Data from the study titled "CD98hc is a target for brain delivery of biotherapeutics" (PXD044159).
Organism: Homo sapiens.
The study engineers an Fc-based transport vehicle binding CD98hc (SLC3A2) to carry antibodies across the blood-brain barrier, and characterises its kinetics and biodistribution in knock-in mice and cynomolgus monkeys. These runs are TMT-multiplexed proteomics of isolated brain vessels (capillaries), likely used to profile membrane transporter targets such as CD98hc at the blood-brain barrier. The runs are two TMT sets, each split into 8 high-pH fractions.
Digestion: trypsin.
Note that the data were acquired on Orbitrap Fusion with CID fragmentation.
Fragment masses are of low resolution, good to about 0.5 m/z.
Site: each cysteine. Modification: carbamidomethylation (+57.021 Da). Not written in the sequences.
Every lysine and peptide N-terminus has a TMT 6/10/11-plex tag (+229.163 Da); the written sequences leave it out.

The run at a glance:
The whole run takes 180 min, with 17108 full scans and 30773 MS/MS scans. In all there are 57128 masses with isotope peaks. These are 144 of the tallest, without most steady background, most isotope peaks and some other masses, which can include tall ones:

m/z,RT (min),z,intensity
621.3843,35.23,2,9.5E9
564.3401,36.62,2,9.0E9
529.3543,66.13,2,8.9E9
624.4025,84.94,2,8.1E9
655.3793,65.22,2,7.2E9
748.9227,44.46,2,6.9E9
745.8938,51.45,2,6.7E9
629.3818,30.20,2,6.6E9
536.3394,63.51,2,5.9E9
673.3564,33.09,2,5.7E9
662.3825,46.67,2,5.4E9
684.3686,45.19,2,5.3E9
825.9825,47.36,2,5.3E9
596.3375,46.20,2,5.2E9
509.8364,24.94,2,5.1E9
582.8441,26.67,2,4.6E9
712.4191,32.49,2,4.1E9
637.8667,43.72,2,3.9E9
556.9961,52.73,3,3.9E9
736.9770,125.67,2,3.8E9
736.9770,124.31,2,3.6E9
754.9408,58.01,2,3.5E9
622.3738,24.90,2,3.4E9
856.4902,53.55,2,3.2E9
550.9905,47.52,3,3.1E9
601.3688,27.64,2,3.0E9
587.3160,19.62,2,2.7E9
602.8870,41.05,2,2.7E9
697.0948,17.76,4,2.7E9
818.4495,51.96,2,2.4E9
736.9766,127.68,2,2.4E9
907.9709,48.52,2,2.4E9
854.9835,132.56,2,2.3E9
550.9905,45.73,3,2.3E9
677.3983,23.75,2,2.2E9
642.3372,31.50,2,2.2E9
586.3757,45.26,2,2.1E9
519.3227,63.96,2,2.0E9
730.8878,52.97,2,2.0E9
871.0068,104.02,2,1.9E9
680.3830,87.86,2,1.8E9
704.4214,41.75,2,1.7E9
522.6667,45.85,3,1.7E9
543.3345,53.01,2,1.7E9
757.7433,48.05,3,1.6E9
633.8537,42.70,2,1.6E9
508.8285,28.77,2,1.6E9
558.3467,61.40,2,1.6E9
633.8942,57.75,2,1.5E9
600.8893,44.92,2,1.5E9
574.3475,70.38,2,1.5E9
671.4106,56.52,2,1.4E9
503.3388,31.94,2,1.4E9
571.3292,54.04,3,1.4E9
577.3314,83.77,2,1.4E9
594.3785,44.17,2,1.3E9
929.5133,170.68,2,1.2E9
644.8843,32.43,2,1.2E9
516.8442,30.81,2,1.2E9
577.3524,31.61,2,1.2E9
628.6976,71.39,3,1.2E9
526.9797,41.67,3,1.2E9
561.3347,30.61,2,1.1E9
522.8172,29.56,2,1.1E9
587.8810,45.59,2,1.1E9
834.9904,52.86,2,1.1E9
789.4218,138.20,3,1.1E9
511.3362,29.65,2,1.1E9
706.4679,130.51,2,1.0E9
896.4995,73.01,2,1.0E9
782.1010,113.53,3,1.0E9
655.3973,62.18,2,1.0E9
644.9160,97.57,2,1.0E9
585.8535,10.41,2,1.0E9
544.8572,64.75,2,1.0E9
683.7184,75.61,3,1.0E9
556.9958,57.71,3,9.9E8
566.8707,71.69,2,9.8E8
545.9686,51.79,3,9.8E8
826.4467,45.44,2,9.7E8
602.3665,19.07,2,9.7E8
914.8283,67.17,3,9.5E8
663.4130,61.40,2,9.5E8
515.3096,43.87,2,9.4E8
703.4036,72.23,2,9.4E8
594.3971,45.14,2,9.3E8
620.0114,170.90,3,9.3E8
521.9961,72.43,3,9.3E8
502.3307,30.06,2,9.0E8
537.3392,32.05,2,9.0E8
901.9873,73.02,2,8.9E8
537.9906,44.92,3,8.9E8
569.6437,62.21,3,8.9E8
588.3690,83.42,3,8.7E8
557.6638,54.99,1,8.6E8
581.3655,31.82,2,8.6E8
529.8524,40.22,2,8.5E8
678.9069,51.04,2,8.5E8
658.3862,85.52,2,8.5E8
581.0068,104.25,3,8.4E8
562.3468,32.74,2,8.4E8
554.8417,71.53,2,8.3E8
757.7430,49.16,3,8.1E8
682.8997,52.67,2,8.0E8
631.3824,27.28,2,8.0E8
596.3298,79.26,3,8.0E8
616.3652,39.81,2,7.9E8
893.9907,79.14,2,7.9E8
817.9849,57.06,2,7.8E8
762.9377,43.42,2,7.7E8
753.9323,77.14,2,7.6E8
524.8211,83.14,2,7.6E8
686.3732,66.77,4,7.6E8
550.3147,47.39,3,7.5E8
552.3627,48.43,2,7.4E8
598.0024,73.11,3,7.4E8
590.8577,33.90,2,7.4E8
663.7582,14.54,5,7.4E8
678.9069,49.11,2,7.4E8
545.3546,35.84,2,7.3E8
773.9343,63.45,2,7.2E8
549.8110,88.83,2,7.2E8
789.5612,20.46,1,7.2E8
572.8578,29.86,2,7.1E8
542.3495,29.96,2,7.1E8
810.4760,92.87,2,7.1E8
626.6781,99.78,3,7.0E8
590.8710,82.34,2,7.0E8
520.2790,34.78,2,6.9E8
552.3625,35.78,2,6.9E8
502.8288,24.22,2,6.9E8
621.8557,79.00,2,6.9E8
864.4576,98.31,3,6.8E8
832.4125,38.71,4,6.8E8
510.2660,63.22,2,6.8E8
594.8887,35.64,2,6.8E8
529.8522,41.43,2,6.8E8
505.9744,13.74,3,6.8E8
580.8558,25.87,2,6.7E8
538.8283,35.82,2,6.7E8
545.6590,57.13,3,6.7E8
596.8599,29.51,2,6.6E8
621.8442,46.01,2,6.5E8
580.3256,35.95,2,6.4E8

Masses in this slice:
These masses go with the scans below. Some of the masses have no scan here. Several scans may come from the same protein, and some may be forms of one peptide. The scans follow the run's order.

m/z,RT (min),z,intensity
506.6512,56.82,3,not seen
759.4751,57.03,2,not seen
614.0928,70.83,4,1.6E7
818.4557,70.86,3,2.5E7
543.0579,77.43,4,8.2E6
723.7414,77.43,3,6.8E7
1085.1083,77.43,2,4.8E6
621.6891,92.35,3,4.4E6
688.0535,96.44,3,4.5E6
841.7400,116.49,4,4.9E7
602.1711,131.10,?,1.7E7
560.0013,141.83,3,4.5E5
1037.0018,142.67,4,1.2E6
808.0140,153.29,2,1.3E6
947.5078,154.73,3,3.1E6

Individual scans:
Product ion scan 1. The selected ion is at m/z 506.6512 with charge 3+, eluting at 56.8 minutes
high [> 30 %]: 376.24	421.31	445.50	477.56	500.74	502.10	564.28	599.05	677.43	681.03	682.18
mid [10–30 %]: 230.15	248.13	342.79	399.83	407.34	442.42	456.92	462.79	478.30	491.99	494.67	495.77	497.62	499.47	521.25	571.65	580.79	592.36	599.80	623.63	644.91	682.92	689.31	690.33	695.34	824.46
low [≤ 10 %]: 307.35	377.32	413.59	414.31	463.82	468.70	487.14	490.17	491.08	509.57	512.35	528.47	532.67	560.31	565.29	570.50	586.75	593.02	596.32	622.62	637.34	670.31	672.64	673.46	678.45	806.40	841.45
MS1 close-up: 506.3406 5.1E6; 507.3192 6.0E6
Matched peaks:
y1 +K: 376.24
y3 +ST: 564.28
y4 +L: 677.43
y5 +E: 806.40
b2 +RI: 499.47
b3 2+ +N: 307.35
b5 +VE: 841.45
b5 2+: 421.31
b7 2+ +LS: 521.25
b3-NH3: 596.32
y2 or b6 2+: 477.56
precursor-H2O 3+: 500.74
y1 iso1: 377.32
y3 iso1: 565.29
y4 iso1: 678.45
Candidate sequences:
- RINVELSTK: almost certain

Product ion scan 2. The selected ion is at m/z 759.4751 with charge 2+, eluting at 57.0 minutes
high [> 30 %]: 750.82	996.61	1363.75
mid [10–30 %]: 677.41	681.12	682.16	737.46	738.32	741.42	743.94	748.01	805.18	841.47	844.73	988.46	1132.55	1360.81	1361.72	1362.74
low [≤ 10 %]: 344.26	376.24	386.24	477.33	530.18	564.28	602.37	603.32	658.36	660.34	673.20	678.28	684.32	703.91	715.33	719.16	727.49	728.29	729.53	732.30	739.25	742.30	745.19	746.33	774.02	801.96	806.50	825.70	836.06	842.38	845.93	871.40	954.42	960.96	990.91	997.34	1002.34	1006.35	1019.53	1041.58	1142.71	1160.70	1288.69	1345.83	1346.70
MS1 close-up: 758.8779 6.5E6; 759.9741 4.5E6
The same neutral mass as scan 1, in a different charge state and at about the same time. Recurring here: scan 1's b5, y1, y3, y4 and y5.
Matched peaks:
y1 +K: 376.24
y2 +T: 477.33
y3 +S: 564.28
y4 +L: 677.41
y5 +E: 806.50
y7 +NV: 1019.53
y8 +I: 1132.55
b1 +R: 386.24
b5: 841.47
b6 +L: 954.42
b7 +S: 1041.58
b8 +T: 1142.71
y4-NH3: 660.34
precursor-H2O 2+: 750.82
y4 iso1: 678.28
b5 iso1: 842.38
Candidate sequences:
- RINVELSTK: almost certain

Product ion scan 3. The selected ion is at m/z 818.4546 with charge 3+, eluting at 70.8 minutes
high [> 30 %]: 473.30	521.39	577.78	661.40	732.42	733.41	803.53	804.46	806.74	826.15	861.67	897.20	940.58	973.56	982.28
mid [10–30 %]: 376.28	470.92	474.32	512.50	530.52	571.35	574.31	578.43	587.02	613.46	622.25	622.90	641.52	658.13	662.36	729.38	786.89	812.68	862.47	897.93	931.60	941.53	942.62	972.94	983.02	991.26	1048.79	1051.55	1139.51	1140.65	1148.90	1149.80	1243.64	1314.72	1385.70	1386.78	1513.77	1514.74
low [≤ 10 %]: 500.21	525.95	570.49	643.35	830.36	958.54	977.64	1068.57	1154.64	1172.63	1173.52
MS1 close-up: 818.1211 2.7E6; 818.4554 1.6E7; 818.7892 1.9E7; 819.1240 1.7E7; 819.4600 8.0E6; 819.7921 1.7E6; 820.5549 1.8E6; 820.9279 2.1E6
Matched peaks:
y1 +K: 376.28
y2 +P: 473.30
y3 +T: 574.31
y4 +S: 661.40
y5 +A: 732.42
y6 +A: 803.53
y7 +H: 940.58
y7 2+: 470.92
y8 +Q: 1068.57
y9 +A: 1139.51
y9 2+: 570.49
y11 2+ +AA: 641.52
y18 2+: 977.64
y20 2+ +AA: 1048.79
b3 +QAA: 500.21
b4 +A: 571.35
b6 +SA: 729.38
b7 +T: 830.36
b8 +Q: 958.54
b10 +TI: 1172.63
b10 2+: 587.02
b11 +A: 1243.64
b11 2+: 622.25
b12 +A: 1314.72
b12 2+: 658.13
b13 +A: 1385.70
b14 +Q: 1513.77
b15 2+ +H: 826.15
b16 2+ +A: 861.67
b17 2+ +A: 897.20
b19 2+ +ST: 991.26
y4-H2O: 643.35
y8-NH3: 1051.55
y8-H2O 2+: 525.95
b10-H2O: 1154.64
b10-H2O 2+: 577.78
b11-H2O 2+: 613.46
b18-H2O 2+: 931.60
y2 iso1: 474.32
y4 iso1: 662.36
y5 iso1: 733.41
y6 iso1: 804.46
y7 iso1: 941.53
y9 iso1: 1140.65
b10 iso1: 1173.52
b13 iso1: 1386.78
Candidate sequences:
- QAAASATQTIAAAQHAASTPK: almost certain

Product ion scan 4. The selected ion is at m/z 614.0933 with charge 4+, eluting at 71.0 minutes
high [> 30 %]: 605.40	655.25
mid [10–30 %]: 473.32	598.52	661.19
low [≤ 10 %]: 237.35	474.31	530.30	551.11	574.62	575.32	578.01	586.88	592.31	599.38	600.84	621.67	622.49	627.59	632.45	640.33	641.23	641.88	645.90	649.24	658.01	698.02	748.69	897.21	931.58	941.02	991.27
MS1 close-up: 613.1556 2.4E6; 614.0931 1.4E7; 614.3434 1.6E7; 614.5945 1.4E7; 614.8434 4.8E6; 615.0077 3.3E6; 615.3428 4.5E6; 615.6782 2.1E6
The same neutral mass as scan 3, in a different charge state and at about the same time. Recurring here: that scan's b17 2+, y2 and y4.
Matched peaks:
y2 +PK: 473.32
y4 +ST: 661.19
y10 2+: 605.40
y12 2+ +IA: 698.02
b17 2+: 897.21
b10-H2O 2+: 578.01
b18-H2O 2+: 931.58
y2 iso1: 474.31
Candidate sequences:
- QAAASATQTIAAAQHAASTPK: almost certain

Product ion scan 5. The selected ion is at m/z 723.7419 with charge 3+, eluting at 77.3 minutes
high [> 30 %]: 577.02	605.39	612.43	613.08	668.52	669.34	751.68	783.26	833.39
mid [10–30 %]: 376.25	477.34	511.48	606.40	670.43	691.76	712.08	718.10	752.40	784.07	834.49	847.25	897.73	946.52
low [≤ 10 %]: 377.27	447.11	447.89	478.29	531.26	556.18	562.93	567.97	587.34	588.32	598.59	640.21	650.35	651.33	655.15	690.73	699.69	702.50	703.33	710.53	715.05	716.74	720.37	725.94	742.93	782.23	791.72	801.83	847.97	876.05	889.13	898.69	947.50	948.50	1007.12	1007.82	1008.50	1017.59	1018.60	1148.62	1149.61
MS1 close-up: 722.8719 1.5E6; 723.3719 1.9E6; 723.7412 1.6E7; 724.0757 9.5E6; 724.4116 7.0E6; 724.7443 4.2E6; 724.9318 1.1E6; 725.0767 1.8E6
Matched peaks:
y1 +K: 376.25
y2 +T: 477.34
y3 +Q: 605.39
y4 +D: 720.37
y5 +L: 833.39
y6 +L: 946.52
y7 +A: 1017.59
y8 +M: 1148.62
y11 2+ +PQQ: 751.68
b3 +TLS: 531.26
b7 2+: 511.48
b8 2+ +M: 577.02
b9 2+ +A: 612.43
b10 2+ +L: 669.34
b12 2+ +LD: 783.26
b13 2+ +Q: 847.25
b14 2+ +T: 897.73
y3-H2O: 587.34
y3-NH3: 588.32
b4-H2O: 650.35
precursor-H2O 3+: 718.10
y1 iso1: 377.27
y2 iso1: 478.29
y3 iso1: 606.40
y5 iso1: 834.49
y6 iso1: 947.50
y8 iso1: 1149.61
Candidate sequences:
- TLSHPQQMALLDQTK: almost certain

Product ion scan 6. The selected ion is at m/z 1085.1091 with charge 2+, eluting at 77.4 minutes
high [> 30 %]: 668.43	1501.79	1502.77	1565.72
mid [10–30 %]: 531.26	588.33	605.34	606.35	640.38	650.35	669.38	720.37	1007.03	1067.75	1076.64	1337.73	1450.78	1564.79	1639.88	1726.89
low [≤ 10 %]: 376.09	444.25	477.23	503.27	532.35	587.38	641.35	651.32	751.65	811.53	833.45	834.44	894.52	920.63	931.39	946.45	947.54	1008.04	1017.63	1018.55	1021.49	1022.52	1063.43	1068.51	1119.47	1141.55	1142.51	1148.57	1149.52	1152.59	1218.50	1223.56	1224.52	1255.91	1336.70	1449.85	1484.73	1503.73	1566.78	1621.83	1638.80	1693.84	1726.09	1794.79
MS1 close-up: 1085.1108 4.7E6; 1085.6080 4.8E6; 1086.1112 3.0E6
The same neutral mass as scan 5, at another charge and at about the same time. Recurring here: that scan's b3, y2, y3, y4, y5, y6, y7 and y8.
Matched peaks:
y2 +TK: 477.23
y3 +Q: 605.34
y4 +D: 720.37
y5 +L: 833.45
y6 +L: 946.45
y7 +A: 1017.63
y8 +M: 1148.57
y11 +PQQ: 1501.79
y12 +H: 1638.80
b2 +TL: 444.25
b3 +S: 531.26
b4 +H: 668.43
b7 +PQQ: 1021.49
b8 +M: 1152.59
b9 +A: 1223.56
b10 +L: 1336.70
b11 +L: 1449.85
b12 +D: 1564.79
y3-H2O: 587.38
y3-NH3: 588.33
y11-NH3: 1484.73
y12-NH3: 1621.83
b4-H2O: 650.35
a3: 503.27
a4: 640.38
b3 iso1: 532.35
b4 iso1: 669.38
y5 iso1: 834.44
b7 iso1: 1022.52
Candidate sequences:
- TLSHPQQMALLDQTK: almost certain

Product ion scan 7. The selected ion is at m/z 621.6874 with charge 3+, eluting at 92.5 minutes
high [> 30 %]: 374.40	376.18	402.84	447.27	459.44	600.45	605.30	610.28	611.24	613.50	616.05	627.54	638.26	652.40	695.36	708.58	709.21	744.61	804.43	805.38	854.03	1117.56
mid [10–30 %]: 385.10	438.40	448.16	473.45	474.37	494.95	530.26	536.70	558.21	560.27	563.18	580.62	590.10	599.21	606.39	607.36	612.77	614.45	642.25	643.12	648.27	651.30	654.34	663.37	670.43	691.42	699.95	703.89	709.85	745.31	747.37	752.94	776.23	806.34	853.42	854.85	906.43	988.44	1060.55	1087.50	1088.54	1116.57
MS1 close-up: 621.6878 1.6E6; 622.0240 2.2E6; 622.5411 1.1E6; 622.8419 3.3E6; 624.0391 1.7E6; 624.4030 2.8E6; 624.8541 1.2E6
Matched peaks:
y1 +K: 376.18
y2 +A: 447.27
y3 +Y: 610.28
y4 +H: 747.37
y6 2+ +AG: 438.40
y10 2+: 651.30
y11 2+ +D: 708.58
b3 +FAD: 563.18
b4 +Q: 691.42
b6 2+ +LI: 459.44
b7 +A: 988.44
b7 2+: 494.95
b9 +AG: 1116.57
b10 2+ +H: 627.54
b11 2+ +Y: 709.21
b12 2+ +A: 744.61
y5 2+ or b5 2+: 402.84
y8 2+ or b8 2+: 530.26
y5 or b5: 804.43
Candidate sequences:
- FADQLIAAGHYAK: almost certain

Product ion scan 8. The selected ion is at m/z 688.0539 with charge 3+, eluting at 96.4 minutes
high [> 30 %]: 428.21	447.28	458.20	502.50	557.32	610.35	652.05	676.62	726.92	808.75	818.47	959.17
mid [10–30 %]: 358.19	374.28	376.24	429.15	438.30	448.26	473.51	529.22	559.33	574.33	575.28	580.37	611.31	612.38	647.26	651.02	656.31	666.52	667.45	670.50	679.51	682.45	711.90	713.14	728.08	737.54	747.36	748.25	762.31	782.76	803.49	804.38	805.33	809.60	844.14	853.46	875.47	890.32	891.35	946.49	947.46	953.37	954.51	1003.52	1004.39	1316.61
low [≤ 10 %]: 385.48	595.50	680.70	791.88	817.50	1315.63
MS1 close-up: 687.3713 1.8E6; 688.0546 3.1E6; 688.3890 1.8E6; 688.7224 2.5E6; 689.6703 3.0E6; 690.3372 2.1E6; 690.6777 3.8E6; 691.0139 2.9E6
Against scan 7, the neutral mass is about 199.10 Da heavier. Recurring here: scan 7's y1, y2, y3, y4, y6 2+ and y10 2+. Moved by the same mass, divided by the ion's charge: scan 7's b3 to 762.31 (b5 here), b9 to 1315.63 (b11 here), b10 2+ to 726.92 (b12 2+ here), b11 2+ to 808.75 (b13 2+ here).
Matched peaks:
y1 +K: 376.24
y2 +A: 447.28
y3 +Y: 610.35
y4 +H: 747.36
y4 2+: 374.28
y5 +G: 804.38
y6 +A: 875.47
y6 2+: 438.30
y7 +A: 946.49
y10 2+ +QLI: 651.02
y13 2+ +FAD: 817.50
y14 2+ +A: 853.46
b1 +Q: 358.19
b4 +AFA: 647.26
b5 +D: 762.31
b7 +QL: 1003.52
b7 2+: 502.50
b11: 1315.63
b12 2+ +H: 726.92
b13 2+ +Y: 808.75
b14 2+ or y14-H2O 2+: 844.14
y2 iso1: 448.26
y3 iso1: 611.31
y4 iso1: 748.25
y5 iso1: 805.33
Candidate sequences:
- QAFADQLIAAGHYAK: almost certain

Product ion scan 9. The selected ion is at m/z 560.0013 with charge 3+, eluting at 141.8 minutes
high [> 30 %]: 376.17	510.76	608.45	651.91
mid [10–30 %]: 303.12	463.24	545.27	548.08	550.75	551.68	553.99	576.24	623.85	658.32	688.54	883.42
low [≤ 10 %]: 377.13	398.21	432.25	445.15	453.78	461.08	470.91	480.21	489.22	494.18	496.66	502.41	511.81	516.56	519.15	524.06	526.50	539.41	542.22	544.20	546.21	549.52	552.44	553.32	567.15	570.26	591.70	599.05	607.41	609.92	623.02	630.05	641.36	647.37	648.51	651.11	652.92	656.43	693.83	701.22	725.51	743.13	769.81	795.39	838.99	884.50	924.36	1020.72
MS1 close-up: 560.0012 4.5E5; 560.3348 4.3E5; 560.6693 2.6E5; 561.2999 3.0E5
Matched peaks:
y2 +QR: 303.12
y3 +E: 432.25
y4 +L: 545.27
y5 +I: 658.32
y6 +H: 795.39
y6 2+: 398.21
y7 +E: 924.36
y7 2+: 463.24
b3 +LQV: 570.26
b4 +A: 641.36
b6 +LE: 883.42
b7 2+ +H: 510.76
b9 2+ +IL: 623.85
b10 2+ +E: 688.54
b3-NH3: 553.32
precursor-H2O 3+: 553.99
y4 iso1: 546.21
b6 iso1: 884.50
Candidate sequences:
- LQVALEHILEQR: almost certain

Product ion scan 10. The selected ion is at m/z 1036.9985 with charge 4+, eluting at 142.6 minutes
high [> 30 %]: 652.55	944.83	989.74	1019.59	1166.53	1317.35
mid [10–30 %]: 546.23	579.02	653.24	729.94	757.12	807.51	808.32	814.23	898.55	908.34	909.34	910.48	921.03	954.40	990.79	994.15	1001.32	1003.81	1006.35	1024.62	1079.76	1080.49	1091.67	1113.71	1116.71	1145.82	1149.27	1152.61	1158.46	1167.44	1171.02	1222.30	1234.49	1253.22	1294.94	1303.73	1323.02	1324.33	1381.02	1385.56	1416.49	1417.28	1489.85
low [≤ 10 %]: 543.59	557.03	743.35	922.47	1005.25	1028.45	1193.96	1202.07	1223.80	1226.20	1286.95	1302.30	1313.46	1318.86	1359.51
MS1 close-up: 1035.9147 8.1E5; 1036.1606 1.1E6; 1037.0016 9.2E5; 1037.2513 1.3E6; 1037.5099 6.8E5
Matched peaks:
y5: 546.23
y8 +GGF: 807.51
y9 +T: 908.34
y12 +GNS: 1166.53
y13 +F: 1313.46
b7 2+: 543.59
b8 2+ +A: 579.02
b9 +F: 1303.73
b9 2+: 652.55
b15 2+: 910.48
b17 2+ +SA: 989.74
b19 2+ +TF: 1113.71
b20 2+ +D: 1171.02
b23 2+ +YQQ: 1381.02
b24 2+ +A: 1416.49
b25 2+ +F: 1489.85
b9-NH3: 1286.95
y8 iso1: 808.32
y12 iso1: 1167.44
Candidate sequences:
- KPGAGDTAFPGTGGFSATFDYQQAFGNSTGGFDGQAR via the M+1 peak: less likely
- KPGAGDTAFPGTGGFSATFDYQ[+0.9840]QAFGNSTGGFDGQAR: less likely
- KPGAGDTAFPGTGGFSATFDYQQ[+0.9840]AFGNSTGGFDGQAR: less likely
- KPGAGDTAFPGTGGFSATFDYQQAFGN[+0.9840]STGGFDGQAR: less likely

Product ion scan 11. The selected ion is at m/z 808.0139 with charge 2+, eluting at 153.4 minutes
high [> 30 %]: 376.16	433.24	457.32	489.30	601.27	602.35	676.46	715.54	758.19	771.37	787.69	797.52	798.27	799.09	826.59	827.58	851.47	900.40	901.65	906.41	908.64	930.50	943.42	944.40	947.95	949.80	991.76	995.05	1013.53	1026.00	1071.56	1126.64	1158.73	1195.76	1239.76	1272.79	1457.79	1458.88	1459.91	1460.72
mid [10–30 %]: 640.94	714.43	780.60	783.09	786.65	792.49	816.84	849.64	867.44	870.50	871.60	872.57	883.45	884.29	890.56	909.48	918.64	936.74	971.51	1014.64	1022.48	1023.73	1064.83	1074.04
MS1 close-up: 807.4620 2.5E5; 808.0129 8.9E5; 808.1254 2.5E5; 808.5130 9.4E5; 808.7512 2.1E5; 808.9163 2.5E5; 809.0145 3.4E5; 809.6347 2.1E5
Matched peaks:
y1 +K: 376.16
y2 +L: 489.30
y3 +I: 602.35
y4 +L: 715.54
y6 +GQ[+0.9840]: 901.65
y8 +GL: 1071.56
y9 +S: 1158.73
y10 +N: 1272.79
b2 +LN: 457.32
b4 +SG: 601.27
b5 +L: 714.43
b6 +G: 771.37
b7 +Q[+0.9840]: 900.40
b8 +L: 1013.53
b9 +I: 1126.64
b10 +L: 1239.76
b7-NH3: 883.45
precursor-H2O 2+: 799.09
Candidate sequences:
- LNSGLGQ[+0.9840]LILK: almost certain

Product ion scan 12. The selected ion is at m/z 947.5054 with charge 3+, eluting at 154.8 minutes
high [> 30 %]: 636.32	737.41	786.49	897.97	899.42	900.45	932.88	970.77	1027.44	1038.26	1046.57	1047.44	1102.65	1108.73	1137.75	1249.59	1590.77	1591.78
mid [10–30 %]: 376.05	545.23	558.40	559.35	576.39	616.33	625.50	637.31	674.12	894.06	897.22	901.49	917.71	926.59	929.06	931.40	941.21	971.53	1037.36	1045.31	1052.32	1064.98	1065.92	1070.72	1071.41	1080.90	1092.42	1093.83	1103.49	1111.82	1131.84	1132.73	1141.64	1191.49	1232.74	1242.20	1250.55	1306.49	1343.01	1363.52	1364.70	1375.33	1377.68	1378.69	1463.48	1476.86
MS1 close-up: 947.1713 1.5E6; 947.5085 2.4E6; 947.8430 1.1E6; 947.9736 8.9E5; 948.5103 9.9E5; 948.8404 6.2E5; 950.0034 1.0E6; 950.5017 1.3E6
Matched peaks:
y3 +PYK: 636.32
y4 +T: 737.41
y5 +Y: 900.45
y8 +PDH: 1249.59
y8 2+: 625.50
y13 2+: 897.97
y16 2+ +ELF: 1092.42
y18 2+ +VV: 1191.49
y19 2+ +T: 1242.20
b4: 558.40
b6 +VE: 786.49
b7 +L: 899.42
b8 +F: 1046.57
b11 +PYA: 1377.68
b12 +V: 1476.86
b13 +N[+0.9840]: 1591.78
y3 iso1: 637.31
y5 iso1: 901.49
y8 iso1: 1250.55
Candidate sequences:
- GATVVELFPYAVN[+0.9840]PDHYTPYK: about even
- GATVVELFPYAVNPDHYTPYK via the M+1 peak: about even
Either deamidation, or the instrument picked a heavier isotope.

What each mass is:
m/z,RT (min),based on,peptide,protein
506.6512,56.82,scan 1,RINVELSTK,RBM14
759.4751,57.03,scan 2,RINVELSTK,RBM14
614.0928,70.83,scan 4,QAAASATQTIAAAQHAASTPK,TLN1
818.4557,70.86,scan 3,QAAASATQTIAAAQHAASTPK,TLN1
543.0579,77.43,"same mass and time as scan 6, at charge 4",TLSHPQQMALLDQTK,TLN1
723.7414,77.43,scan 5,TLSHPQQMALLDQTK,TLN1
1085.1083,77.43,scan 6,TLSHPQQMALLDQTK,TLN1
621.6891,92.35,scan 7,FADQLIAAGHYAK,SPTAN1
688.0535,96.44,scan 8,QAFADQLIAAGHYAK,SPTAN1
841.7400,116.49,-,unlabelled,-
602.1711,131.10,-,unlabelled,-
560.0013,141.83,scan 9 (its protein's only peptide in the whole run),LQVALEHILEQR,DENND2A (rests on one peptide)
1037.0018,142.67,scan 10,KPGAGDTAFPGTGGFSATFDYQQAFGNSTGGFDGQAR via the M+1 peak (only a guess),"RBM14, if the peptide is right"
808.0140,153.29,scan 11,LNSGLGQ[+0.9840]LILK,ABLIM1
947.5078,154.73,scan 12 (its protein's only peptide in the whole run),GATVVELFPYAVN[+0.9840]PDHYTPYK (uncertain),POMGNT2 (rests on one peptide)

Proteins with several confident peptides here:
- Scans 3, 4, 5 and 6: 2 peptides of Talin-1 (TLN1, Q9Y490). These scans cover residues 923-943 and 1752-1766 of its 2541 residues.
- Scans 7 and 8: 2 peptides of Spectrin alpha chain, non-erythrocytic 1 (SPTAN1, Q13813). These scans cover residues 1505-1519 of its 2472 residues.